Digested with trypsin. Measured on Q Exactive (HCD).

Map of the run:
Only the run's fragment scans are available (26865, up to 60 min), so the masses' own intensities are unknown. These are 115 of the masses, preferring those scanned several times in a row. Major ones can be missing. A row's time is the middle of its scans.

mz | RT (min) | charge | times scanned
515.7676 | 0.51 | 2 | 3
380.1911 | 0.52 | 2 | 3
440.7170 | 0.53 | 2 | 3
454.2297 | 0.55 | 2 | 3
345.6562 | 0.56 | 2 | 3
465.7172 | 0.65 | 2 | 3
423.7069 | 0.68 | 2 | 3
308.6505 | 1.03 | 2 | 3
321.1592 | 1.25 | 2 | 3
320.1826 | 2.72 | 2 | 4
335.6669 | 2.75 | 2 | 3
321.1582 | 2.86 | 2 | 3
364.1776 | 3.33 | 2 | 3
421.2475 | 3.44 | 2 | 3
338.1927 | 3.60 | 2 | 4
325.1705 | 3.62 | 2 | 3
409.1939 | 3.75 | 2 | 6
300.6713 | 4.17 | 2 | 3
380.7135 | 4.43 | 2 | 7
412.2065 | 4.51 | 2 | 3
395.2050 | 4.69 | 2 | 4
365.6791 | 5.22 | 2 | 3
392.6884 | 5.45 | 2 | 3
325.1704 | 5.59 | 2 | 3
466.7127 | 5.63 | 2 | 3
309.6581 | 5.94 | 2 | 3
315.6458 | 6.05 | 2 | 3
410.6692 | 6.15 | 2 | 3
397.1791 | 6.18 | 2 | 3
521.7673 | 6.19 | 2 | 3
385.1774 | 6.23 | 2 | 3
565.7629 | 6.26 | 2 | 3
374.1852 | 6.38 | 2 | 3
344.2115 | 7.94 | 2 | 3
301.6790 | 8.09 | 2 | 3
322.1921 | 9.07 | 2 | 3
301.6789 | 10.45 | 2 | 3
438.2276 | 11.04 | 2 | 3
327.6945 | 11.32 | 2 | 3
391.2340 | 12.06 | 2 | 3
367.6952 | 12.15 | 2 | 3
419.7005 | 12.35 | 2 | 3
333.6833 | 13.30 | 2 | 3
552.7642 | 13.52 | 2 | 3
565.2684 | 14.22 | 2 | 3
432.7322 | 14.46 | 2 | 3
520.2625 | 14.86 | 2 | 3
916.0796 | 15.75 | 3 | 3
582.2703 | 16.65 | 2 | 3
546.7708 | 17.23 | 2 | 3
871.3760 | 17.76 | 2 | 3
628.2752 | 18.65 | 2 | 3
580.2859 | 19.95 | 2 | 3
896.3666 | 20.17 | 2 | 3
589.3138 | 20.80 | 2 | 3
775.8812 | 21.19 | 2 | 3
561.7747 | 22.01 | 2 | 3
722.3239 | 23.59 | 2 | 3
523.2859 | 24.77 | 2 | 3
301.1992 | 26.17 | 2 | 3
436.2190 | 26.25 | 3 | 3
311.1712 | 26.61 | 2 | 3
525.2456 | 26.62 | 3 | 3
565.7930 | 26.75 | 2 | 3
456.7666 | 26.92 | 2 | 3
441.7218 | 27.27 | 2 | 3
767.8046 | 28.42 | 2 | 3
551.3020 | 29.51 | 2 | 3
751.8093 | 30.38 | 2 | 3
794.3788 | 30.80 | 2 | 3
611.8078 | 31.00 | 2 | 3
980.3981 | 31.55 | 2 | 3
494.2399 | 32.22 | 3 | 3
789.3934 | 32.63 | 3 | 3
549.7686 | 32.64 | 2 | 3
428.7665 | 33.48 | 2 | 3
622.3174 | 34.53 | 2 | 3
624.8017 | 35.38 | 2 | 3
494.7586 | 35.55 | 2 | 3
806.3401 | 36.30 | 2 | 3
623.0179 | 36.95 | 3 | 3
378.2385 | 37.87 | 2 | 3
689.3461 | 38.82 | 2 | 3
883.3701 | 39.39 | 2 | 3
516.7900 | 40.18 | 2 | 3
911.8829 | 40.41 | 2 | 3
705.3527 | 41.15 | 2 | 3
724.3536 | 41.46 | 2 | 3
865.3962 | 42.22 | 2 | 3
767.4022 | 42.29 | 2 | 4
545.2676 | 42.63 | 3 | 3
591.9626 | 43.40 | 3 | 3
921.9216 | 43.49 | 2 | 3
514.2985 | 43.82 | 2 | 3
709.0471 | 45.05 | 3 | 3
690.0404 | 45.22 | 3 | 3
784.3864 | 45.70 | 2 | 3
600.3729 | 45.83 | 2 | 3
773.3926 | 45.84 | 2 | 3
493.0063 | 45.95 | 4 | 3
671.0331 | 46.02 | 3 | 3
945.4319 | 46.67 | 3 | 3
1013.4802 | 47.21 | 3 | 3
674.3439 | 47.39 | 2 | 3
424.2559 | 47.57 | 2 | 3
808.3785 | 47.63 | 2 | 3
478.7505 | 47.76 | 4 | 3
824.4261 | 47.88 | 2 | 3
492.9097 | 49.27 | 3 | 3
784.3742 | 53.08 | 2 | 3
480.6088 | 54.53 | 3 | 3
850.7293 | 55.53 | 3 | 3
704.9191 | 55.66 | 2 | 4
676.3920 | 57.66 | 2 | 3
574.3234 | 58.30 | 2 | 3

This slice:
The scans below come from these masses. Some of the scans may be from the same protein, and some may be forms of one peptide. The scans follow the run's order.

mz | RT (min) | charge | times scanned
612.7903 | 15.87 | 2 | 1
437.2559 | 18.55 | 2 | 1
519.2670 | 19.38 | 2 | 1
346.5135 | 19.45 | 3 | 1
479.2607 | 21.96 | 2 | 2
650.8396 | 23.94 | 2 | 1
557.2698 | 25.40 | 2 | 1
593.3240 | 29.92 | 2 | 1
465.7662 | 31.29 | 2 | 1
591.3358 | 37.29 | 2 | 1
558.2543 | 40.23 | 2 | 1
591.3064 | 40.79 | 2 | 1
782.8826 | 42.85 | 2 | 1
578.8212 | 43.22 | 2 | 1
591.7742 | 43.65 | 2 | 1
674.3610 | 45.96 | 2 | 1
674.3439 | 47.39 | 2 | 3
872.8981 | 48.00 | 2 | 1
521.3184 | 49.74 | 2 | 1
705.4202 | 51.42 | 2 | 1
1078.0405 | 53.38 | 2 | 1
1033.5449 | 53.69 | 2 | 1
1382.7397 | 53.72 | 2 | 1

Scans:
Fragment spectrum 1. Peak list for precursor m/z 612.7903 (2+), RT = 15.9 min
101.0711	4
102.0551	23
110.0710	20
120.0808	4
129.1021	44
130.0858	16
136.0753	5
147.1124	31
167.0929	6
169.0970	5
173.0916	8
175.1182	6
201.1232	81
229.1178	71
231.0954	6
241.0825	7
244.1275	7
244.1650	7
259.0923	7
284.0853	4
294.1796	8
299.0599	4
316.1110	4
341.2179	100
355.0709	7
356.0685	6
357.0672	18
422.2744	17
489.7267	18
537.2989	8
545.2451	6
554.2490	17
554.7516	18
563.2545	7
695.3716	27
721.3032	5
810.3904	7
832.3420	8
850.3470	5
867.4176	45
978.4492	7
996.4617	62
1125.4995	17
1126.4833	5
Leading candidate: VEEGDSADKFK
Confidence in the match: 99%
Annotated peaks:
101.0711	4 n/a
102.0551	23 E immonium
110.0710	20 n/a
120.0808	4 F immonium
129.1021	44 y1-H2O
130.0858	16 y1-NH3
136.0753	5 n/a
147.1124	31 y1
167.0929	6 n/a
169.0970	5 n/a
173.0916	8 n/a
175.1182	6 n/a
201.1232	81 a2
229.1178	71 b2
231.0954	6 int EE-CO
241.0825	7 int EE-H2O
244.1275	7 int DK
244.1650	7 n/a
259.0923	7 int EE
284.0853	4 n/a
294.1796	8 y2
299.0599	4 n/a
316.1110	4 int EEG
341.2179	100 n/a
355.0709	7 n/a
356.0685	6 n/a
357.0672	18 n/a
422.2744	17 y3
489.7267	18 y9-H2O++
537.2989	8 y4
545.2451	6 n/a
554.2490	17 y10-H2O++
554.7516	18 y10-H2O++ 13C
563.2545	7 y10++
695.3716	27 y6
721.3032	5 n/a
810.3904	7 y7
832.3420	8 n/a
850.3470	5 n/a
867.4176	45 y8
978.4492	7 y9-H2O
996.4617	62 y9
1125.4995	17 y10
1126.4833	5 n/a

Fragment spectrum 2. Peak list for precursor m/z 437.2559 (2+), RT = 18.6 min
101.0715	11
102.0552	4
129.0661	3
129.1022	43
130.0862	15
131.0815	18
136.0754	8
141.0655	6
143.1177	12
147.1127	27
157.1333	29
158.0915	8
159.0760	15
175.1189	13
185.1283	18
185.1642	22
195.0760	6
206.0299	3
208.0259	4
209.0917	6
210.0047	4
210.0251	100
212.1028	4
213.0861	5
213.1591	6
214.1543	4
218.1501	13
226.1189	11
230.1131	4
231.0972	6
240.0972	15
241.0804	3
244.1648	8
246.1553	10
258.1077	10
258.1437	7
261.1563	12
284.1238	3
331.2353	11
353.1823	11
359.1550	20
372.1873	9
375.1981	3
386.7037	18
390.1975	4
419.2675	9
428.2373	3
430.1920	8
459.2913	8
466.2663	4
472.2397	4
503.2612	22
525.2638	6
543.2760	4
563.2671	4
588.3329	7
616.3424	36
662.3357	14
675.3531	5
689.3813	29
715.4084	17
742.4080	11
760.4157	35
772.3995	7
Leading candidate: IATEQIAK
Confidence in the match: 99%
Annotated peaks:
101.0715	11 Q immonium
102.0552	4 E immonium
129.0661	3 n/a
129.1022	43 y1-H2O
130.0862	15 y1-NH3
131.0815	18 n/a
136.0754	8 n/a
141.0655	6 n/a
143.1177	12 n/a
147.1127	27 y1
157.1333	29 a2
158.0915	8 n/a
159.0760	15 n/a
175.1189	13 n/a
185.1283	18 b2
185.1642	22 n/a
195.0760	6 n/a
206.0299	3 n/a
208.0259	4 n/a
209.0917	6 n/a
210.0047	4 n/a
210.0251	100 n/a
212.1028	4 n/a
213.0861	5 n/a
213.1591	6 n/a
214.1543	4 n/a
218.1501	13 y2
226.1189	11 n/a
230.1131	4 n/a
231.0972	6 n/a
240.0972	15 n/a
241.0804	3 n/a
244.1648	8 n/a
246.1553	10 n/a
258.1077	10 n/a
258.1437	7 n/a
261.1563	12 n/a
284.1238	3 n/a
331.2353	11 y3
353.1823	11 n/a
359.1550	20 int TEQ
372.1873	9 n/a
375.1981	3 n/a
386.7037	18 n/a
390.1975	4 n/a
419.2675	9 n/a
428.2373	3 n/a
430.1920	8 int ATEQ
459.2913	8 y4
466.2663	4 n/a
472.2397	4 int TEQI
503.2612	22 n/a
525.2638	6 b5-H2O
543.2760	4 b5
563.2671	4 n/a
588.3329	7 y5
616.3424	36 n/a
662.3357	14 n/a
675.3531	5 n/a
689.3813	29 y6
715.4084	17 n/a
742.4080	11 y7-H2O
760.4157	35 y7
772.3995	7 n/a
Likely co-fragmented peptide: SAVLQEAR [z=2] - 159.0760 -> b2, 175.1189 -> y1, 246.1553 -> y2, 258.1437 -> b3, 375.1981 -> y3, 616.3424 -> y5, 715.4084 -> y6

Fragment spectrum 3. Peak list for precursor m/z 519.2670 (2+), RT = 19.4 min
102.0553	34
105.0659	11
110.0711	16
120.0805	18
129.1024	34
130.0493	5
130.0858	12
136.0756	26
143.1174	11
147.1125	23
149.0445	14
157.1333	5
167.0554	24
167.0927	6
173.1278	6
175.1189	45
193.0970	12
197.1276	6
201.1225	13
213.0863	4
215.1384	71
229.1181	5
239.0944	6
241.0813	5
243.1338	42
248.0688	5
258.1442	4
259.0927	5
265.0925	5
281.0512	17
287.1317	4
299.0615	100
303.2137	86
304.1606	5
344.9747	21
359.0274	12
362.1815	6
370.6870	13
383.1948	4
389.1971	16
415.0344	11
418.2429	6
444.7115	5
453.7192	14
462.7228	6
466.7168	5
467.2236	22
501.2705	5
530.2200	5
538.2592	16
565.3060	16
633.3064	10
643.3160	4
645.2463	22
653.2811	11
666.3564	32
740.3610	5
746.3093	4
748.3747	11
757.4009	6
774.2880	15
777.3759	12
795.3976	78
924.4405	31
Leading candidate: LEETFDKR
Confidence in the match: 99%
Annotated peaks:
102.0553	34 E immonium
105.0659	11 n/a
110.0711	16 n/a
120.0805	18 F immonium
129.1024	34 n/a
130.0493	5 n/a
130.0858	12 n/a
136.0756	26 n/a
143.1174	11 n/a
147.1125	23 n/a
149.0445	14 n/a
157.1333	5 n/a
167.0554	24 n/a
167.0927	6 n/a
173.1278	6 n/a
175.1189	45 y1
193.0970	12 n/a
197.1276	6 n/a
201.1225	13 n/a
213.0863	4 n/a
215.1384	71 a2
229.1181	5 n/a
239.0944	6 n/a
241.0813	5 int EE-H2O
243.1338	42 b2
248.0688	5 n/a
258.1442	4 n/a
259.0927	5 int EE
265.0925	5 n/a
281.0512	17 n/a
287.1317	4 n/a
299.0615	100 n/a
303.2137	86 y2
304.1606	5 n/a
344.9747	21 n/a
359.0274	12 n/a
362.1815	6 n/a
370.6870	13 n/a
383.1948	4 n/a
389.1971	16 y6-H2O++
415.0344	11 n/a
418.2429	6 y3
444.7115	5 n/a
453.7192	14 y7-H2O++
462.7228	6 y7++
466.7168	5 n/a
467.2236	22 n/a
501.2705	5 n/a
530.2200	5 n/a
538.2592	16 n/a
565.3060	16 y4
633.3064	10 n/a
643.3160	4 n/a
645.2463	22 n/a
653.2811	11 n/a
666.3564	32 y5
740.3610	5 n/a
746.3093	4 n/a
748.3747	11 n/a
757.4009	6 n/a
774.2880	15 n/a
777.3759	12 n/a
795.3976	78 y6
924.4405	31 y7

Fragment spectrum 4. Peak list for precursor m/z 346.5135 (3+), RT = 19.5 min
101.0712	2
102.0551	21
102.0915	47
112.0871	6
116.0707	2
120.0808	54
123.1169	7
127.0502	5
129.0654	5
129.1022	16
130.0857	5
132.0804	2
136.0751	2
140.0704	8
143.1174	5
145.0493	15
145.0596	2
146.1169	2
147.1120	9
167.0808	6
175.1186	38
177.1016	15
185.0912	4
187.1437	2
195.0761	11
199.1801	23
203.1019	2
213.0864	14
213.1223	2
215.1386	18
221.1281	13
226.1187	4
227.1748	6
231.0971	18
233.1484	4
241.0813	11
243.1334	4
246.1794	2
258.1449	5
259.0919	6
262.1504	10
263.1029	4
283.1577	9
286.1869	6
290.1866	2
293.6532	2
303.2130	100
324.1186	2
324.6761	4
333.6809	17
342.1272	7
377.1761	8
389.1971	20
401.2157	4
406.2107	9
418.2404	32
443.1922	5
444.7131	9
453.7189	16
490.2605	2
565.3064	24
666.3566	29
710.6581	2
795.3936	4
Same neutral mass as scan 3, in a different charge state and at about the same time. Shared peaks include scan 3's b2, y1, y2, y3, y4, y5 and y6.
Leading candidate: LEETFDKR
Confidence in the match: 99%
Annotated peaks:
101.0712	2 n/a
102.0551	21 E immonium
102.0915	47 n/a
112.0871	6 R-NH3 immonium
116.0707	2 n/a
120.0808	54 F immonium
123.1169	7 n/a
127.0502	5 n/a
129.0654	5 n/a
129.1022	16 n/a
130.0857	5 n/a
132.0804	2 n/a
136.0751	2 n/a
140.0704	8 n/a
143.1174	5 n/a
145.0493	15 n/a
145.0596	2 n/a
146.1169	2 n/a
147.1120	9 n/a
167.0808	6 n/a
175.1186	38 y1
177.1016	15 n/a
185.0912	4 n/a
187.1437	2 n/a
195.0761	11 n/a
199.1801	23 n/a
203.1019	2 int ET-CO
213.0864	14 int ET-H2O
213.1223	2 n/a
215.1386	18 a2
221.1281	13 n/a
226.1187	4 n/a
227.1748	6 n/a
231.0971	18 int ET
233.1484	4 n/a
241.0813	11 int EE-H2O
243.1334	4 b2
246.1794	2 n/a
258.1449	5 n/a
259.0919	6 int EE
262.1504	10 n/a
263.1029	4 int FD
283.1577	9 y4++
286.1869	6 y2-NH3
290.1866	2 n/a
293.6532	2 n/a
303.2130	100 y2
324.1186	2 n/a
324.6761	4 y5-H2O++
333.6809	17 y5++
342.1272	7 n/a
377.1761	8 n/a
389.1971	20 y6-H2O++
401.2157	4 y3-NH3
406.2107	9 n/a
418.2404	32 y3
443.1922	5 n/a
444.7131	9 n/a
453.7189	16 y7-H2O++
490.2605	2 n/a
565.3064	24 y4
666.3566	29 y5
710.6581	2 n/a
795.3936	4 y6

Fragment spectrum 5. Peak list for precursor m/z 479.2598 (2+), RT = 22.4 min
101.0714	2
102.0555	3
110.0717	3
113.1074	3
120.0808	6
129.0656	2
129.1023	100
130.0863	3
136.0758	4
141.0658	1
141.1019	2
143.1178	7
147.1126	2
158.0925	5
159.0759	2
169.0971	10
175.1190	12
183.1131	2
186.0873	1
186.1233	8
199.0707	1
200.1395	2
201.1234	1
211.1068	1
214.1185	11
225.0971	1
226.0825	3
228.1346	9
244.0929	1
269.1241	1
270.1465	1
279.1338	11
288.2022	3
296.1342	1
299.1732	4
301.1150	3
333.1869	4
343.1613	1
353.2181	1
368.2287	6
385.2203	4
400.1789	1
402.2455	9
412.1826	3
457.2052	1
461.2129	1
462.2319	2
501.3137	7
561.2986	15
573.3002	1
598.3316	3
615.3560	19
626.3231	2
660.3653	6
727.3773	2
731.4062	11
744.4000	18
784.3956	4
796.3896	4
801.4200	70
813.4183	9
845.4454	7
Leading candidate: (+57.02)-VGENVNIR
Confidence in the match: 85%
Annotated peaks:
101.0714	2 n/a
102.0555	3 E immonium
110.0717	3 n/a
113.1074	3 n/a
120.0808	6 n/a
129.0656	2 n/a
129.1023	100 a1
130.0863	3 n/a
136.0758	4 n/a
141.0658	1 n/a
141.1019	2 n/a
143.1178	7 n/a
147.1126	2 n/a
158.0925	5 y1-NH3
159.0759	2 n/a
169.0971	10 n/a
175.1190	12 y1
183.1131	2 n/a
186.0873	1 n/a
186.1233	8 a2
199.0707	1 n/a
200.1395	2 int NI-CO
201.1234	1 n/a
211.1068	1 n/a
214.1185	11 b2
225.0971	1 n/a
226.0825	3 int EN-H2O
228.1346	9 int NI
244.0929	1 int EN
269.1241	1 n/a
270.1465	1 n/a
279.1338	11 n/a
288.2022	3 y2
296.1342	1 n/a
299.1732	4 n/a
301.1150	3 int GEN
333.1869	4 n/a
343.1613	1 b3
353.2181	1 n/a
368.2287	6 n/a
385.2203	4 y3-NH3
400.1789	1 int GENV
402.2455	9 y3
412.1826	3 n/a
457.2052	1 b4
461.2129	1 n/a
462.2319	2 n/a
501.3137	7 y4
561.2986	15 n/a
573.3002	1 n/a
598.3316	3 y5-NH3
615.3560	19 y5
626.3231	2 n/a
660.3653	6 n/a
727.3773	2 y6-NH3
731.4062	11 n/a
744.4000	18 y6
784.3956	4 y7-NH3
796.3896	4 n/a
801.4200	70 y7
813.4183	9 n/a
845.4454	7 n/a

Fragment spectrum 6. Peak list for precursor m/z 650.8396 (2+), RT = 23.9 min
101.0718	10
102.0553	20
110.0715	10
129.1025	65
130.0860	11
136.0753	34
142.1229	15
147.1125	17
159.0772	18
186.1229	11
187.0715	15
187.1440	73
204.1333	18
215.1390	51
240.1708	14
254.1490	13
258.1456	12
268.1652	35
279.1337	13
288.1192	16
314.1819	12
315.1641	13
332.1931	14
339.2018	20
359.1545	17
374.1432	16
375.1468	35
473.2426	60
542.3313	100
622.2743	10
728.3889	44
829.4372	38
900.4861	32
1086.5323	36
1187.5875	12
Leading candidate: ITGEATGEPLQGK
Confidence in the match: 99%
Annotated peaks:
101.0718	10 Q immonium
102.0553	20 E immonium
110.0715	10 n/a
129.1025	65 y1-H2O
130.0860	11 y1-NH3
136.0753	34 n/a
142.1229	15 n/a
147.1125	17 y1
159.0772	18 int TG
186.1229	11 y2-H2O
187.0715	15 int GE
187.1440	73 a2
204.1333	18 y2
215.1390	51 b2
240.1708	14 n/a
254.1490	13 b3-H2O
258.1456	12 n/a
268.1652	35 n/a
279.1337	13 n/a
288.1192	16 int TGE
314.1819	12 y3-H2O
315.1641	13 y3-NH3
332.1931	14 y3
339.2018	20 int PLQ
359.1545	17 int TGEA
374.1432	16 n/a
375.1468	35 n/a
473.2426	60 n/a
542.3313	100 y5
622.2743	10 n/a
728.3889	44 y7
829.4372	38 y8
900.4861	32 y9
1086.5323	36 y11
1187.5875	12 y12

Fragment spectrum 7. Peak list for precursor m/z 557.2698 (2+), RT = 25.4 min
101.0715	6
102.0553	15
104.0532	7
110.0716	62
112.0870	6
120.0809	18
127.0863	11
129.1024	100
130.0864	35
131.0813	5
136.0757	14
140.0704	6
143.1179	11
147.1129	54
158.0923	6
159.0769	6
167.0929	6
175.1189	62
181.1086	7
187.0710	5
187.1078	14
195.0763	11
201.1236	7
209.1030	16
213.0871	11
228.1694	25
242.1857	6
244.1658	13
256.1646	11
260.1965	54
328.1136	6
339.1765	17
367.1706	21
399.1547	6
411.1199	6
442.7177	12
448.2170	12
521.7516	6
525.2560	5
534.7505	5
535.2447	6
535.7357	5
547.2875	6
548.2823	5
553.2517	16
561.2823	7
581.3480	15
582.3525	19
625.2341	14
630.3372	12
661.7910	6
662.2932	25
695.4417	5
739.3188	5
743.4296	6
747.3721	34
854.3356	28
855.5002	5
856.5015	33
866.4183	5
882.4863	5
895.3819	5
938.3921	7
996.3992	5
Leading candidate: ASAHWEGDLK
Confidence in the match: 99%
Annotated peaks:
101.0715	6 n/a
102.0553	15 E immonium
104.0532	7 n/a
110.0716	62 H immonium
112.0870	6 n/a
120.0809	18 n/a
127.0863	11 n/a
129.1024	100 y1-H2O
130.0864	35 y1-NH3
131.0813	5 a2
136.0757	14 n/a
140.0704	6 n/a
143.1179	11 n/a
147.1129	54 y1
158.0923	6 n/a
159.0769	6 b2
167.0929	6 n/a
175.1189	62 n/a
181.1086	7 n/a
187.0710	5 n/a
187.1078	14 n/a
195.0763	11 n/a
201.1236	7 n/a
209.1030	16 n/a
213.0871	11 n/a
228.1694	25 n/a
242.1857	6 y2-H2O
244.1658	13 n/a
256.1646	11 n/a
260.1965	54 y2
328.1136	6 n/a
339.1765	17 a4
367.1706	21 b4
399.1547	6 n/a
411.1199	6 n/a
442.7177	12 y7++
448.2170	12 n/a
521.7516	6 y9++
525.2560	5 a5
534.7505	5 n/a
535.2447	6 b5-H2O
535.7357	5 n/a
547.2875	6 n/a
548.2823	5 n/a
553.2517	16 b5
561.2823	7 y5
581.3480	15 n/a
582.3525	19 n/a
625.2341	14 n/a
630.3372	12 n/a
661.7910	6 n/a
662.2932	25 n/a
695.4417	5 n/a
739.3188	5 b7
743.4296	6 n/a
747.3721	34 y6
854.3356	28 b8
855.5002	5 n/a
856.5015	33 n/a
866.4183	5 y7-H2O
882.4863	5 n/a
895.3819	5 n/a
938.3921	7 n/a
996.3992	5 n/a

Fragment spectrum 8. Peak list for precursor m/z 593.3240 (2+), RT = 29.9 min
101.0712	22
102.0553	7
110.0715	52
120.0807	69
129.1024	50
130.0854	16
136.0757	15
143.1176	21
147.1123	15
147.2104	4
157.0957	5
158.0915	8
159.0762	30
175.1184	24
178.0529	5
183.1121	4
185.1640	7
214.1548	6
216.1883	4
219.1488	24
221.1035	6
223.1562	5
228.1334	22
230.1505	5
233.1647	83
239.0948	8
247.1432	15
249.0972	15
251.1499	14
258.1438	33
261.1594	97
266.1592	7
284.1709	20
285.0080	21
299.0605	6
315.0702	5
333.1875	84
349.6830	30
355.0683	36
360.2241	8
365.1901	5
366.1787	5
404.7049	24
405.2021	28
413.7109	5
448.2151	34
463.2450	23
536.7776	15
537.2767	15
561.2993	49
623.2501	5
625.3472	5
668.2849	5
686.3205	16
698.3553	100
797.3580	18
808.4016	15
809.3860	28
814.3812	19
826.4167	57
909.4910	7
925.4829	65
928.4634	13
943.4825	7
Leading candidate: IFVQHIDTGR
Confidence in the match: 99%
Annotated peaks:
101.0712	22 Q immonium
102.0553	7 n/a
110.0715	52 H immonium
120.0807	69 F immonium
129.1024	50 n/a
130.0854	16 n/a
136.0757	15 n/a
143.1176	21 n/a
147.1123	15 n/a
147.2104	4 n/a
157.0957	5 n/a
158.0915	8 y1-NH3
159.0762	30 int TG
175.1184	24 y1
178.0529	5 n/a
183.1121	4 n/a
185.1640	7 n/a
214.1548	6 n/a
216.1883	4 n/a
219.1488	24 int FV-CO
221.1035	6 n/a
223.1562	5 int HI-CO
228.1334	22 int VQ
230.1505	5 n/a
233.1647	83 a2
239.0948	8 n/a
247.1432	15 int FV
249.0972	15 n/a
251.1499	14 int HI
258.1438	33 n/a
261.1594	97 b2
266.1592	7 n/a
284.1709	20 n/a
285.0080	21 n/a
299.0605	6 n/a
315.0702	5 n/a
333.1875	84 y3
349.6830	30 y6++
355.0683	36 n/a
360.2241	8 b3
365.1901	5 int VQH
366.1787	5 int HID
404.7049	24 y7-H2O++
405.2021	28 y7-NH3++
413.7109	5 y7++
448.2151	34 y4
463.2450	23 y8++
536.7776	15 y9++
537.2767	15 y9++ 13C
561.2993	49 y5
623.2501	5 n/a
625.3472	5 b5
668.2849	5 n/a
686.3205	16 n/a
698.3553	100 y6
797.3580	18 n/a
808.4016	15 y7-H2O
809.3860	28 y7-NH3
814.3812	19 n/a
826.4167	57 y7
909.4910	7 n/a
925.4829	65 y8
928.4634	13 n/a
943.4825	7 n/a

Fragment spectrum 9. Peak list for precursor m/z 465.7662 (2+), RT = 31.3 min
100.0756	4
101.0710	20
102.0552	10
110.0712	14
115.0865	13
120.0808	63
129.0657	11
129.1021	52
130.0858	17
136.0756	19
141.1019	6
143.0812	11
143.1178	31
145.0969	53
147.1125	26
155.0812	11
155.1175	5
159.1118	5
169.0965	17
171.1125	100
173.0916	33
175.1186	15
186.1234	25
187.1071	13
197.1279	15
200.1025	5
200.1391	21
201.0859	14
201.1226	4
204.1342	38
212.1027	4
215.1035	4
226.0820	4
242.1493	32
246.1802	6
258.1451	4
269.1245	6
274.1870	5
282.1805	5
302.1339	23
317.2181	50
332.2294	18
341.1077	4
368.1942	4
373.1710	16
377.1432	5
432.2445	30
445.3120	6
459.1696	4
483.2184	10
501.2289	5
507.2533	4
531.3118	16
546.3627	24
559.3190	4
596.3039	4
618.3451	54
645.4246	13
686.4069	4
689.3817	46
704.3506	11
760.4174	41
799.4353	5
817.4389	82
Leading candidate: LGAASVDLGK
Confidence in the match: 99%
Annotated peaks:
100.0756	4 n/a
101.0710	20 int GA-CO
102.0552	10 n/a
110.0712	14 n/a
115.0865	13 int AA-CO
120.0808	63 n/a
129.0657	11 int GA
129.1021	52 y1-H2O
130.0858	17 y1-NH3
136.0756	19 n/a
141.1019	6 n/a
143.0812	11 int AA
143.1178	31 a2
145.0969	53 n/a
147.1125	26 y1
155.0812	11 n/a
155.1175	5 n/a
159.1118	5 n/a
169.0965	17 n/a
171.1125	100 b2
173.0916	33 n/a
175.1186	15 n/a
186.1234	25 y2-H2O
187.1071	13 y2-NH3
197.1279	15 n/a
200.1025	5 int GAA
200.1391	21 n/a
201.0859	14 n/a
201.1226	4 n/a
204.1342	38 y2
212.1027	4 n/a
215.1035	4 int VD
226.0820	4 n/a
242.1493	32 b3
246.1802	6 n/a
258.1451	4 int ASV
269.1245	6 n/a
274.1870	5 n/a
282.1805	5 n/a
302.1339	23 int SVD
317.2181	50 y3
332.2294	18 n/a
341.1077	4 n/a
368.1942	4 n/a
373.1710	16 int ASVD
377.1432	5 n/a
432.2445	30 y4
445.3120	6 n/a
459.1696	4 n/a
483.2184	10 n/a
501.2289	5 n/a
507.2533	4 n/a
531.3118	16 y5
546.3627	24 n/a
559.3190	4 n/a
596.3039	4 b7-H2O
618.3451	54 y6
645.4246	13 n/a
686.4069	4 n/a
689.3817	46 y7
704.3506	11 n/a
760.4174	41 y8
799.4353	5 y9-H2O
817.4389	82 y9

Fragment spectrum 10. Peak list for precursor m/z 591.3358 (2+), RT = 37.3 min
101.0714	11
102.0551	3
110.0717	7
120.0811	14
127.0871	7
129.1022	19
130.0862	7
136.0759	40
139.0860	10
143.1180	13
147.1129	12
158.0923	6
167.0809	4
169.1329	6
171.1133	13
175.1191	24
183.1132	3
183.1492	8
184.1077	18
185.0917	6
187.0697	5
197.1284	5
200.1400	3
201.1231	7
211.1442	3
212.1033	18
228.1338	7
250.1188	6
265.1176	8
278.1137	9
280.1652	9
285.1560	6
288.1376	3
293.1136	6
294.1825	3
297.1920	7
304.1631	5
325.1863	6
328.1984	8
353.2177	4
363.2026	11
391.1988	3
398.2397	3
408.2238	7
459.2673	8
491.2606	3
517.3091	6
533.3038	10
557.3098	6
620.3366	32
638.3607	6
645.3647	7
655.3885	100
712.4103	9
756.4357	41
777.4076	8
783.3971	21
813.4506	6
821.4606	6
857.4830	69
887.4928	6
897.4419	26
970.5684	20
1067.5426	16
Leading candidate: (+57.02)-GPLTTPVGGGIR
Confidence in the match: 70%
Annotated peaks:
101.0714	11 n/a
102.0551	3 n/a
110.0717	7 n/a
120.0811	14 n/a
127.0871	7 n/a
129.1022	19 n/a
130.0862	7 n/a
136.0759	40 n/a
139.0860	10 n/a
143.1180	13 int GI-CO
147.1129	12 n/a
158.0923	6 y1-NH3
167.0809	4 n/a
169.1329	6 int PV-CO
171.1133	13 int GI
175.1191	24 y1
183.1132	3 n/a
183.1492	8 int PL-CO
184.1077	18 a2
185.0917	6 n/a
187.0697	5 n/a
197.1284	5 int PV
200.1400	3 n/a
201.1231	7 n/a
211.1442	3 int PL
212.1033	18 b2
228.1338	7 int GGI
250.1188	6 n/a
265.1176	8 n/a
278.1137	9 n/a
280.1652	9 n/a
285.1560	6 int GGGI
288.1376	3 n/a
293.1136	6 n/a
294.1825	3 n/a
297.1920	7 a3
304.1631	5 n/a
325.1863	6 b3
328.1984	8 y7++
353.2177	4 n/a
363.2026	11 n/a
391.1988	3 n/a
398.2397	3 n/a
408.2238	7 b4-H2O
459.2673	8 y5
491.2606	3 n/a
517.3091	6 n/a
533.3038	10 n/a
557.3098	6 n/a
620.3366	32 n/a
638.3607	6 y7-NH3
645.3647	7 n/a
655.3885	100 y7
712.4103	9 n/a
756.4357	41 y8
777.4076	8 n/a
783.3971	21 n/a
813.4506	6 n/a
821.4606	6 n/a
857.4830	69 y9
887.4928	6 n/a
897.4419	26 n/a
970.5684	20 y10
1067.5426	16 n/a

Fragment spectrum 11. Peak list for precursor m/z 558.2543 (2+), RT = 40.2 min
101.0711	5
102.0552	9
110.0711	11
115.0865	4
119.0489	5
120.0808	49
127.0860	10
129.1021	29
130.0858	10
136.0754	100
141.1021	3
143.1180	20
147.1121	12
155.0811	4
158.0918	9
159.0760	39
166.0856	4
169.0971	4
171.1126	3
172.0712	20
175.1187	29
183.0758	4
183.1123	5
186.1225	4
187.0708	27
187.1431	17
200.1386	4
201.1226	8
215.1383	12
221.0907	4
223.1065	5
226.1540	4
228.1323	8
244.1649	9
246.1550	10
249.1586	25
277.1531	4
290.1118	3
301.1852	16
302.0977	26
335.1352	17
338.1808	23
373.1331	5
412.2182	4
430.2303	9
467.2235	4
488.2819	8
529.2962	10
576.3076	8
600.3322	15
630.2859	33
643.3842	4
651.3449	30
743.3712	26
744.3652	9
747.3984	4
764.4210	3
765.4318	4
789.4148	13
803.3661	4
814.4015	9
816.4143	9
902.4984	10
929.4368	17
Leading candidate: DADALYEYR
Confidence in the match: 99%
Annotated peaks:
101.0711	5 n/a
102.0552	9 E immonium
110.0711	11 n/a
115.0865	4 n/a
119.0489	5 n/a
120.0808	49 n/a
127.0860	10 n/a
129.1021	29 n/a
130.0858	10 n/a
136.0754	100 Y immonium
141.1021	3 n/a
143.1180	20 n/a
147.1121	12 n/a
155.0811	4 n/a
158.0918	9 y1-NH3
159.0760	39 a2
166.0856	4 n/a
169.0971	4 n/a
171.1126	3 n/a
172.0712	20 n/a
175.1187	29 y1
183.0758	4 n/a
183.1123	5 n/a
186.1225	4 n/a
187.0708	27 b2
187.1431	17 n/a
200.1386	4 n/a
201.1226	8 n/a
215.1383	12 n/a
221.0907	4 n/a
223.1065	5 n/a
226.1540	4 n/a
228.1323	8 n/a
244.1649	9 n/a
246.1550	10 n/a
249.1586	25 int LY-CO
277.1531	4 int LY
290.1118	3 n/a
301.1852	16 n/a
302.0977	26 b3
335.1352	17 n/a
338.1808	23 y2
373.1331	5 b4
412.2182	4 n/a
430.2303	9 n/a
467.2235	4 y3
488.2819	8 n/a
529.2962	10 n/a
576.3076	8 n/a
600.3322	15 n/a
630.2859	33 y4
643.3842	4 n/a
651.3449	30 n/a
743.3712	26 y5
744.3652	9 n/a
747.3984	4 n/a
764.4210	3 n/a
765.4318	4 n/a
789.4148	13 n/a
803.3661	4 n/a
814.4015	9 y6
816.4143	9 n/a
902.4984	10 n/a
929.4368	17 y7

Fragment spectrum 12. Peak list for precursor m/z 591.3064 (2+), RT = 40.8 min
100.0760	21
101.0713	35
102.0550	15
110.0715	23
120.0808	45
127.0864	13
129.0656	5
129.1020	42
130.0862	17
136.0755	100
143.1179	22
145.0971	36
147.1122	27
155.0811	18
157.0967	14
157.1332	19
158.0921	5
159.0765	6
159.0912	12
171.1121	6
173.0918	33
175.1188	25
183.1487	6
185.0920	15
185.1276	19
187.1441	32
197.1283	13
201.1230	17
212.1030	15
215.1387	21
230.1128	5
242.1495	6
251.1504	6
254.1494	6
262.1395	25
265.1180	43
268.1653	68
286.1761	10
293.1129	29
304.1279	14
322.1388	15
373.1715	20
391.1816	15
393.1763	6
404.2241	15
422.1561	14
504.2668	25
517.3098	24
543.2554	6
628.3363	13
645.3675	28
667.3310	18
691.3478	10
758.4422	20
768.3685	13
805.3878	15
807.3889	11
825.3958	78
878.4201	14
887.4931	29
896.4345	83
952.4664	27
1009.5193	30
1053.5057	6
Leading candidate: ATLAGTYLEDK
Confidence in the match: 99%
Annotated peaks:
100.0760	21 n/a
101.0713	35 int AG-CO
102.0550	15 E immonium
110.0715	23 n/a
120.0808	45 n/a
127.0864	13 n/a
129.0656	5 int AG
129.1020	42 y1-H2O
130.0862	17 y1-NH3
136.0755	100 Y immonium
143.1179	22 n/a
145.0971	36 a2
147.1122	27 y1
155.0811	18 b2-H2O
157.0967	14 n/a
157.1332	19 int LA-CO
158.0921	5 n/a
159.0765	6 int GT
159.0912	12 n/a
171.1121	6 n/a
173.0918	33 b2
175.1188	25 n/a
183.1487	6 n/a
185.0920	15 n/a
185.1276	19 int LA
187.1441	32 int TL-CO
197.1283	13 int TL-H2O
201.1230	17 n/a
212.1030	15 int AGT-H2O
215.1387	21 int TL
230.1128	5 int AGT
242.1495	6 int LAG
251.1504	6 n/a
254.1494	6 n/a
262.1395	25 y2
265.1180	43 int TY
268.1653	68 b3-H2O
286.1761	10 b3
293.1129	29 n/a
304.1279	14 int GTY-H2O
322.1388	15 int GTY
373.1715	20 y3-H2O
391.1816	15 y3
393.1763	6 int AGTY
404.2241	15 n/a
422.1561	14 n/a
504.2668	25 y4
517.3098	24 n/a
543.2554	6 n/a
628.3363	13 n/a
645.3675	28 n/a
667.3310	18 y5
691.3478	10 n/a
758.4422	20 n/a
768.3685	13 n/a
805.3878	15 n/a
807.3889	11 y7-H2O
825.3958	78 y7
878.4201	14 y8-H2O
887.4931	29 n/a
896.4345	83 y8
952.4664	27 n/a
1009.5193	30 y9
1053.5057	6 n/a

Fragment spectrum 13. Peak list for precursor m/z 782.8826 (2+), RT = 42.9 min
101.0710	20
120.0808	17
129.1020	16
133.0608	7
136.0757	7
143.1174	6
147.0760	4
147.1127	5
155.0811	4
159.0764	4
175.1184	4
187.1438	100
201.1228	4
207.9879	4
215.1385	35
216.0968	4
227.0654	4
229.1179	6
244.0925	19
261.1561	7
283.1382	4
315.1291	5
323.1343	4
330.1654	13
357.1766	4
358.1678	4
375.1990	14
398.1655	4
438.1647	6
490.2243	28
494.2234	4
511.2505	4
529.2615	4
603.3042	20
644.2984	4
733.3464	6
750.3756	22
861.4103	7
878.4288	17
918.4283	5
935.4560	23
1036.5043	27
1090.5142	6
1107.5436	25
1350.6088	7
Leading candidate: TLDQATGQFLDNNK
Confidence in the match: 99%
Annotated peaks:
101.0710	20 Q immonium
120.0808	17 F immonium
129.1020	16 y1-H2O
133.0608	7 n/a
136.0757	7 n/a
143.1174	6 n/a
147.0760	4 n/a
147.1127	5 y1
155.0811	4 n/a
159.0764	4 int TG
175.1184	4 n/a
187.1438	100 a2
201.1228	4 int LD-CO
207.9879	4 n/a
215.1385	35 b2
216.0968	4 int DQ-CO
227.0654	4 n/a
229.1179	6 int LD
244.0925	19 int DQ
261.1561	7 y2
283.1382	4 n/a
315.1291	5 int DQA
323.1343	4 n/a
330.1654	13 b3
357.1766	4 int LDQ
358.1678	4 y3-NH3
375.1990	14 y3
398.1655	4 n/a
438.1647	6 n/a
490.2243	28 y4
494.2234	4 n/a
511.2505	4 b5-H2O
529.2615	4 b5
603.3042	20 y5
644.2984	4 n/a
733.3464	6 y6-NH3
750.3756	22 y6
861.4103	7 y7-NH3
878.4288	17 y7
918.4283	5 y8-NH3
935.4560	23 y8
1036.5043	27 y9
1090.5142	6 y10-NH3
1107.5436	25 y10
1350.6088	7 n/a

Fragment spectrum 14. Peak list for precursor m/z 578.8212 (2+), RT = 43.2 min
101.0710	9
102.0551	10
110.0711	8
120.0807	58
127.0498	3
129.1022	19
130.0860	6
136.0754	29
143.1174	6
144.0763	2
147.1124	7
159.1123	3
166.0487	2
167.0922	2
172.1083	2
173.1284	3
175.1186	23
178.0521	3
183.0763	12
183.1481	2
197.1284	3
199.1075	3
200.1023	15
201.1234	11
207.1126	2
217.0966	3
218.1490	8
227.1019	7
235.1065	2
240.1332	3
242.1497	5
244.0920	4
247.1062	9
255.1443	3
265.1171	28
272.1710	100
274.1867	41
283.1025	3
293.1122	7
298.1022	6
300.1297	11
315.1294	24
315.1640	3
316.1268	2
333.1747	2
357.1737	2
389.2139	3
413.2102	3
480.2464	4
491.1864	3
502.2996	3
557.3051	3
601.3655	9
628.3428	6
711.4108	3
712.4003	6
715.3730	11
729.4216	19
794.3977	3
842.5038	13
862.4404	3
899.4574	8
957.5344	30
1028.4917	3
Leading candidate: AQDIQVLDVR
Confidence in the match: 99%
Annotated peaks:
101.0710	9 Q immonium
102.0551	10 n/a
110.0711	8 n/a
120.0807	58 n/a
127.0498	3 n/a
129.1022	19 n/a
130.0860	6 n/a
136.0754	29 n/a
143.1174	6 n/a
144.0763	2 n/a
147.1124	7 n/a
159.1123	3 n/a
166.0487	2 n/a
167.0922	2 n/a
172.1083	2 a2
173.1284	3 n/a
175.1186	23 y1
178.0521	3 n/a
183.0763	12 b2-NH3
183.1481	2 n/a
197.1284	3 n/a
199.1075	3 n/a
200.1023	15 b2
201.1234	11 n/a
207.1126	2 n/a
217.0966	3 n/a
218.1490	8 n/a
227.1019	7 n/a
235.1065	2 n/a
240.1332	3 n/a
242.1497	5 n/a
244.0920	4 n/a
247.1062	9 n/a
255.1443	3 n/a
265.1171	28 n/a
272.1710	100 n/a
274.1867	41 y2
283.1025	3 n/a
293.1122	7 n/a
298.1022	6 b3-NH3
300.1297	11 n/a
315.1294	24 b3
315.1640	3 n/a
316.1268	2 n/a
333.1747	2 n/a
357.1737	2 int QDI
389.2139	3 y3
413.2102	3 n/a
480.2464	4 n/a
491.1864	3 n/a
502.2996	3 y4
557.3051	3 n/a
601.3655	9 y5
628.3428	6 n/a
711.4108	3 y6-H2O
712.4003	6 y6-NH3
715.3730	11 n/a
729.4216	19 y6
794.3977	3 n/a
842.5038	13 y7
862.4404	3 n/a
899.4574	8 n/a
957.5344	30 y8
1028.4917	3 n/a

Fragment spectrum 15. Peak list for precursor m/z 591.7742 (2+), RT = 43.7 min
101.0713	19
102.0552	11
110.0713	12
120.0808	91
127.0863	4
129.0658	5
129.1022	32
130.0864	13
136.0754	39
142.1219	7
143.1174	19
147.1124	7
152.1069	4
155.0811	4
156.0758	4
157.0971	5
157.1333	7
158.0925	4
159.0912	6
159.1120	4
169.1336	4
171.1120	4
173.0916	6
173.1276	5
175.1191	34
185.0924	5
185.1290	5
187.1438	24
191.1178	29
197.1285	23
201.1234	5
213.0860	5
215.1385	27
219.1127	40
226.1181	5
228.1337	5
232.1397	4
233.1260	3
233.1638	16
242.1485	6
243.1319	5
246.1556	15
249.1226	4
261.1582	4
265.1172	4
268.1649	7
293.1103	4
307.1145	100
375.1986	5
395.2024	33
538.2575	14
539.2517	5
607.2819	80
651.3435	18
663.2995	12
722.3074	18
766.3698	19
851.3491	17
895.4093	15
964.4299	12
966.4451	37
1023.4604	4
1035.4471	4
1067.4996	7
Leading candidate: FALEDPDYGR
Confidence in the match: 99%
Annotated peaks:
101.0713	19 n/a
102.0552	11 E immonium
110.0713	12 n/a
120.0808	91 F immonium
127.0863	4 n/a
129.0658	5 n/a
129.1022	32 n/a
130.0864	13 n/a
136.0754	39 Y immonium
142.1219	7 n/a
143.1174	19 n/a
147.1124	7 n/a
152.1069	4 n/a
155.0811	4 n/a
156.0758	4 n/a
157.0971	5 n/a
157.1333	7 int AL-CO
158.0925	4 y1-NH3
159.0912	6 n/a
159.1120	4 n/a
169.1336	4 n/a
171.1120	4 n/a
173.0916	6 n/a
173.1276	5 n/a
175.1191	34 y1
185.0924	5 int DP-CO
185.1290	5 int AL
187.1438	24 n/a
191.1178	29 a2
197.1285	23 n/a
201.1234	5 n/a
213.0860	5 int DP
215.1385	27 n/a
219.1127	40 b2
226.1181	5 n/a
228.1337	5 n/a
232.1397	4 y2
233.1260	3 n/a
233.1638	16 n/a
242.1485	6 n/a
243.1319	5 int LE
246.1556	15 n/a
249.1226	4 n/a
261.1582	4 n/a
265.1172	4 n/a
268.1649	7 n/a
293.1103	4 n/a
307.1145	100 n/a
375.1986	5 n/a
395.2024	33 y3
538.2575	14 n/a
539.2517	5 n/a
607.2819	80 y5
651.3435	18 n/a
663.2995	12 n/a
722.3074	18 y6
766.3698	19 n/a
851.3491	17 y7
895.4093	15 n/a
964.4299	12 y8
966.4451	37 n/a
1023.4604	4 n/a
1035.4471	4 n/a
1067.4996	7 n/a
Likely co-fragmented peptide: LTAEDLYEAR [z=2] - 215.1385 -> b2, 246.1556 -> y2, 375.1986 -> y3, 538.2575 -> y4, 651.3435 -> y5, 766.3698 -> y6, 895.4093 -> y7, 966.4451 -> y8, 1067.4996 -> y9

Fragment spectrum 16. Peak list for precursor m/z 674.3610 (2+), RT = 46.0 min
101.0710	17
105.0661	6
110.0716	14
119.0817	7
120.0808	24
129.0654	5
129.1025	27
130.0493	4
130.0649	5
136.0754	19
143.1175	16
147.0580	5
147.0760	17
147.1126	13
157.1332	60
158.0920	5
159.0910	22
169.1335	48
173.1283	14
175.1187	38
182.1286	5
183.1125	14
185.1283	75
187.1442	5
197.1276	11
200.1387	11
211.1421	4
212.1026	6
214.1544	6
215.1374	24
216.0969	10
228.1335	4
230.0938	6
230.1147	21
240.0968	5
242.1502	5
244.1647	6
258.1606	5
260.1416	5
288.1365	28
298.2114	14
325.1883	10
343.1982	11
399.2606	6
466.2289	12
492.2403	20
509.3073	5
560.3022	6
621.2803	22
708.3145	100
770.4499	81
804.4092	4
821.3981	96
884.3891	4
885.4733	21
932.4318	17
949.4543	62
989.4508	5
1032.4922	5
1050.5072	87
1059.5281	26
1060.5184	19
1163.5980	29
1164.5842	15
Leading candidate: ALLTQLSESTER
Confidence in the match: 99%
Annotated peaks:
101.0710	17 Q immonium
105.0661	6 n/a
110.0716	14 n/a
119.0817	7 n/a
120.0808	24 n/a
129.0654	5 n/a
129.1025	27 n/a
130.0493	4 n/a
130.0649	5 n/a
136.0754	19 n/a
143.1175	16 n/a
147.0580	5 n/a
147.0760	17 n/a
147.1126	13 n/a
157.1332	60 a2
158.0920	5 y1-NH3
159.0910	22 n/a
169.1335	48 n/a
173.1283	14 n/a
175.1187	38 y1
182.1286	5 n/a
183.1125	14 n/a
185.1283	75 b2
187.1442	5 int LT-CO
197.1276	11 int LT-H2O
200.1387	11 n/a
211.1421	4 n/a
212.1026	6 int TQ-H2O
214.1544	6 int QL-CO
215.1374	24 int LT
216.0969	10 n/a
228.1335	4 n/a
230.0938	6 n/a
230.1147	21 int TQ
240.0968	5 n/a
242.1502	5 int QL
244.1647	6 n/a
258.1606	5 n/a
260.1416	5 n/a
288.1365	28 n/a
298.2114	14 b3
325.1883	10 int LTQ-H2O
343.1982	11 int LTQ
399.2606	6 b4
466.2289	12 y8-H2O++
492.2403	20 y4
509.3073	5 b5-H2O
560.3022	6 n/a
621.2803	22 y5
708.3145	100 y6
770.4499	81 n/a
804.4092	4 n/a
821.3981	96 y7
884.3891	4 n/a
885.4733	21 n/a
932.4318	17 y8-NH3
949.4543	62 y8
989.4508	5 n/a
1032.4922	5 y9-H2O
1050.5072	87 y9
1059.5281	26 n/a
1060.5184	19 n/a
1163.5980	29 y10
1164.5842	15 n/a

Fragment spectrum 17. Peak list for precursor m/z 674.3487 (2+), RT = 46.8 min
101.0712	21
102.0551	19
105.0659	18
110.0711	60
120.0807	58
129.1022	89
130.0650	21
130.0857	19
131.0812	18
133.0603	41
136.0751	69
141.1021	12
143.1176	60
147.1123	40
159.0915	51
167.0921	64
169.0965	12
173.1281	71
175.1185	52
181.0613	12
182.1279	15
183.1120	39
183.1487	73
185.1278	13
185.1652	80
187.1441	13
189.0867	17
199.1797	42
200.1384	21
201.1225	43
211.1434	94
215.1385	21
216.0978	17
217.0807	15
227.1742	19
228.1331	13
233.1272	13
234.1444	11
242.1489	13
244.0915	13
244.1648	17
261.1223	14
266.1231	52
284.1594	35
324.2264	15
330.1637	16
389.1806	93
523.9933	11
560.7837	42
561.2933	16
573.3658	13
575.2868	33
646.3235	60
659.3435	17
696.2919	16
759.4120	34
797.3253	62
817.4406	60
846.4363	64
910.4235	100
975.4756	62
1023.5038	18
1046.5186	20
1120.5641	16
Leading candidate: TSLAESIANATNR
Confidence in the match: 99%
Annotated peaks:
101.0712	21 n/a
102.0551	19 E immonium
105.0659	18 n/a
110.0711	60 n/a
120.0807	58 n/a
129.1022	89 n/a
130.0650	21 n/a
130.0857	19 n/a
131.0812	18 n/a
133.0603	41 n/a
136.0751	69 n/a
141.1021	12 n/a
143.1176	60 n/a
147.1123	40 n/a
159.0915	51 n/a
167.0921	64 n/a
169.0965	12 n/a
173.1281	71 n/a
175.1185	52 y1
181.0613	12 n/a
182.1279	15 n/a
183.1120	39 n/a
183.1487	73 n/a
185.1278	13 n/a
185.1652	80 n/a
187.1441	13 n/a
189.0867	17 b2
199.1797	42 n/a
200.1384	21 n/a
201.1225	43 n/a
211.1434	94 n/a
215.1385	21 n/a
216.0978	17 n/a
217.0807	15 n/a
227.1742	19 n/a
228.1331	13 n/a
233.1272	13 n/a
234.1444	11 n/a
242.1489	13 n/a
244.0915	13 n/a
244.1648	17 n/a
261.1223	14 n/a
266.1231	52 n/a
284.1594	35 b3-H2O
324.2264	15 n/a
330.1637	16 n/a
389.1806	93 n/a
523.9933	11 n/a
560.7837	42 n/a
561.2933	16 n/a
573.3658	13 n/a
575.2868	33 y5
646.3235	60 y6
659.3435	17 n/a
696.2919	16 n/a
759.4120	34 y7
797.3253	62 n/a
817.4406	60 n/a
846.4363	64 y8
910.4235	100 n/a
975.4756	62 y9
1023.5038	18 n/a
1046.5186	20 y10
1120.5641	16 n/a

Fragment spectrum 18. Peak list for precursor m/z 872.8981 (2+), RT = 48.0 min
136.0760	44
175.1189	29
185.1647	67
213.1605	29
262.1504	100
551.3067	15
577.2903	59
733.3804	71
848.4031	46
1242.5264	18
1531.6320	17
Leading candidate: VLSSDC(+57.02)SFDGVSIDSR picked at isotope +1
Confidence in the match: 90%
Annotated peaks:
136.0760	44 n/a
175.1189	29 y1
185.1647	67 a2
213.1605	29 b2
262.1504	100 y2
551.3067	15 n/a
577.2903	59 y5
733.3804	71 y7
848.4031	46 y8
1242.5264	18 y11
1531.6320	17 y14

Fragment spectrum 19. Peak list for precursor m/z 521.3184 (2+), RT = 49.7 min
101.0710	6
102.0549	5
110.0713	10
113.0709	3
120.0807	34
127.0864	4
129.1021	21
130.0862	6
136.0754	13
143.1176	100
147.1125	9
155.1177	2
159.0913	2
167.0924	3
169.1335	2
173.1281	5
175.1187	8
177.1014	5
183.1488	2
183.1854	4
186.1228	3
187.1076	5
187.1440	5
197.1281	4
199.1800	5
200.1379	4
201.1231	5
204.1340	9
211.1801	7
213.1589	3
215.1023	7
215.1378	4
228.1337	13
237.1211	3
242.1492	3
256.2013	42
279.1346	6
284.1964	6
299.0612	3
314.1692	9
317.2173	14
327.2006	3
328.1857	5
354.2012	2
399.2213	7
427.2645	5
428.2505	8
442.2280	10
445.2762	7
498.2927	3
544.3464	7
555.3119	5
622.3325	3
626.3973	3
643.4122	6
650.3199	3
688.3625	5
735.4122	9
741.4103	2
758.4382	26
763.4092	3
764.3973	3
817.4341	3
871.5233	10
Leading candidate: (+57.02)-LLDVVQIGK
Confidence in the match: 90%
Annotated peaks:
101.0710	6 Q immonium
102.0549	5 n/a
110.0713	10 n/a
113.0709	3 n/a
120.0807	34 n/a
127.0864	4 n/a
129.1021	21 y1-H2O
130.0862	6 y1-NH3
136.0754	13 n/a
143.1176	100 a1
147.1125	9 y1
155.1177	2 n/a
159.0913	2 n/a
167.0924	3 n/a
169.1335	2 n/a
173.1281	5 n/a
175.1187	8 n/a
177.1014	5 n/a
183.1488	2 n/a
183.1854	4 n/a
186.1228	3 y2-H2O
187.1076	5 y2-NH3
187.1440	5 n/a
197.1281	4 n/a
199.1800	5 n/a
200.1379	4 int VQ-CO
201.1231	5 n/a
204.1340	9 y2
211.1801	7 n/a
213.1589	3 n/a
215.1023	7 int DV
215.1378	4 n/a
228.1337	13 int VQ
237.1211	3 n/a
242.1492	3 int QI
256.2013	42 a2
279.1346	6 n/a
284.1964	6 b2
299.0612	3 n/a
314.1692	9 int DVV
317.2173	14 y3
327.2006	3 int VVQ
328.1857	5 int LDV
354.2012	2 n/a
399.2213	7 b3
427.2645	5 y8-H2O++
428.2505	8 y4-NH3
442.2280	10 int DVVQ
445.2762	7 y4
498.2927	3 b4
544.3464	7 y5
555.3119	5 n/a
622.3325	3 n/a
626.3973	3 n/a
643.4122	6 y6
650.3199	3 n/a
688.3625	5 n/a
735.4122	9 n/a
741.4103	2 y7-NH3
758.4382	26 y7
763.4092	3 n/a
764.3973	3 n/a
817.4341	3 n/a
871.5233	10 y8

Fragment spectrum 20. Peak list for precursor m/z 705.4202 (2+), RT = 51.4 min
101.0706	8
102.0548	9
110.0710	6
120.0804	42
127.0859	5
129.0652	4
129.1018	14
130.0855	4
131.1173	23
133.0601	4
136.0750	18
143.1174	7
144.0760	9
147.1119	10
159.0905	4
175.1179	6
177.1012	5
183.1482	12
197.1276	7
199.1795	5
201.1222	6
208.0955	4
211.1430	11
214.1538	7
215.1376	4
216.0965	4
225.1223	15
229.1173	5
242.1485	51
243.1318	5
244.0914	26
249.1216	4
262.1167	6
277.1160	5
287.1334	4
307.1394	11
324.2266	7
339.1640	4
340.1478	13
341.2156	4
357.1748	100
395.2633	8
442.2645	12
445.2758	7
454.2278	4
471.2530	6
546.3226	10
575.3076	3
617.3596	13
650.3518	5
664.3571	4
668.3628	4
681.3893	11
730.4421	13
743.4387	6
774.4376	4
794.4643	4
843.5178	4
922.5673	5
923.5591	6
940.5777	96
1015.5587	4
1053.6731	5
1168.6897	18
Leading candidate: LQDIPLLATNALK
Confidence in the match: 99%
Annotated peaks:
101.0706	8 Q immonium
102.0548	9 n/a
110.0710	6 n/a
120.0804	42 n/a
127.0859	5 n/a
129.0652	4 n/a
129.1018	14 y1-H2O
130.0855	4 y1-NH3
131.1173	23 n/a
133.0601	4 n/a
136.0750	18 n/a
143.1174	7 n/a
144.0760	9 n/a
147.1119	10 y1
159.0905	4 n/a
175.1179	6 n/a
177.1012	5 n/a
183.1482	12 int IP-CO
197.1276	7 n/a
199.1795	5 n/a
201.1222	6 int DI-CO
208.0955	4 n/a
211.1430	11 int IP
214.1538	7 a2
215.1376	4 n/a
216.0965	4 int TN
225.1223	15 b2-NH3
229.1173	5 int DI
242.1485	51 b2
243.1318	5 n/a
244.0914	26 int QD
249.1216	4 n/a
262.1167	6 n/a
277.1160	5 n/a
287.1334	4 int ATN
307.1394	11 n/a
324.2266	7 int IPL
339.1640	4 b3-H2O
340.1478	13 b3-NH3
341.2156	4 n/a
357.1748	100 b3
395.2633	8 int PLLA
442.2645	12 n/a
445.2758	7 y4
454.2278	4 int QDIP
471.2530	6 n/a
546.3226	10 y5
575.3076	3 n/a
617.3596	13 y6
650.3518	5 n/a
664.3571	4 n/a
668.3628	4 n/a
681.3893	11 n/a
730.4421	13 y7
743.4387	6 n/a
774.4376	4 n/a
794.4643	4 n/a
843.5178	4 y8
922.5673	5 y9-H2O
923.5591	6 y9-NH3
940.5777	96 y9
1015.5587	4 n/a
1053.6731	5 n/a
1168.6897	18 y11

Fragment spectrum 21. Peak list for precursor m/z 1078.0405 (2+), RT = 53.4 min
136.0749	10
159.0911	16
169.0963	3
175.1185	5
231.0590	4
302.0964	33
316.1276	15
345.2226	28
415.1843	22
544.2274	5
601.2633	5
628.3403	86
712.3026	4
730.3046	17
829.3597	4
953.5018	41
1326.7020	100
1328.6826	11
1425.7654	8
Leading candidate: DDALWEVPYLPIDPADIGR
Confidence in the match: 99%
Annotated peaks:
136.0749	10 Y immonium
159.0911	16 W immonium
169.0963	3 int PA
175.1185	5 y1
231.0590	4 b2
302.0964	33 b3
316.1276	15 int WE
345.2226	28 y3
415.1843	22 b4
544.2274	5 n/a
601.2633	5 b5
628.3403	86 y6
712.3026	4 b6-H2O
730.3046	17 b6
829.3597	4 b7
953.5018	41 y9
1326.7020	100 y12
1328.6826	11 n/a
1425.7654	8 y13

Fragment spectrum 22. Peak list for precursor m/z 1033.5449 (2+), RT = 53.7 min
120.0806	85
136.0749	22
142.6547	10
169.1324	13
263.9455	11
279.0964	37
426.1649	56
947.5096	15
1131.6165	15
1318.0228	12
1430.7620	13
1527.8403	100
Leading candidate: YDFLPVAEALQESLLTTR
Confidence in the match: 90%
Annotated peaks:
120.0806	85 F immonium
136.0749	22 Y immonium
142.6547	10 n/a
169.1324	13 n/a
263.9455	11 n/a
279.0964	37 b2
426.1649	56 b3
947.5096	15 y8
1131.6165	15 y10
1318.0228	12 n/a
1430.7620	13 y13
1527.8403	100 y14

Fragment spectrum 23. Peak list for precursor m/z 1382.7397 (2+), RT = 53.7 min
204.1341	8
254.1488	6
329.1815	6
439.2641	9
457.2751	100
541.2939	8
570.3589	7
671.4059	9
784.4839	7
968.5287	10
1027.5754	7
Leading candidate: ALLDQLSQVVADQLENGGEITLPGVGK
Confidence in the match: 90%
Annotated peaks:
204.1341	8 y2
254.1488	6 int PGV
329.1815	6 int QLS
439.2641	9 n/a
457.2751	100 y5
541.2939	8 b5
570.3589	7 y6
671.4059	9 y7
784.4839	7 y8
968.5287	10 b9
1027.5754	7 y11

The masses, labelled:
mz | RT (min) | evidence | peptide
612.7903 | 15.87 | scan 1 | VEEGDSADKFK
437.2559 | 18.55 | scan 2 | IATEQIAK
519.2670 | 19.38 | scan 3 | LEETFDKR
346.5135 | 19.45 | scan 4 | LEETFDKR
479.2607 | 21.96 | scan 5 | (+57.02)-VGENVNIR
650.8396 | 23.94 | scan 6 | ITGEATGEPLQGK
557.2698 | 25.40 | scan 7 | ASAHWEGDLK
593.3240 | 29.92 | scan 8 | IFVQHIDTGR
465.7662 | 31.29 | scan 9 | LGAASVDLGK
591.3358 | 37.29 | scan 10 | (+57.02)-GPLTTPVGGGIR (uncertain)
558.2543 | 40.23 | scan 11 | DADALYEYR
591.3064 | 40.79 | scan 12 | ATLAGTYLEDK
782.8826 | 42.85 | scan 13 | TLDQATGQFLDNNK
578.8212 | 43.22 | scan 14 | AQDIQVLDVR
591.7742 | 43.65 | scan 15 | FALEDPDYGR
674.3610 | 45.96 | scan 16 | ALLTQLSESTER
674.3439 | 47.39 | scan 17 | TSLAESIANATNR
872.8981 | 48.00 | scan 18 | VLSSDC(+57.02)SFDGVSIDSR picked at isotope +1
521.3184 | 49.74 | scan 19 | (+57.02)-LLDVVQIGK
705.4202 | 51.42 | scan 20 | LQDIPLLATNALK
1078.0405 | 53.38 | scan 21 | DDALWEVPYLPIDPADIGR
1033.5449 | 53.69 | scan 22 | YDFLPVAEALQESLLTTR
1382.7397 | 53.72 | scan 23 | ALLDQLSQVVADQLENGGEITLPGVGK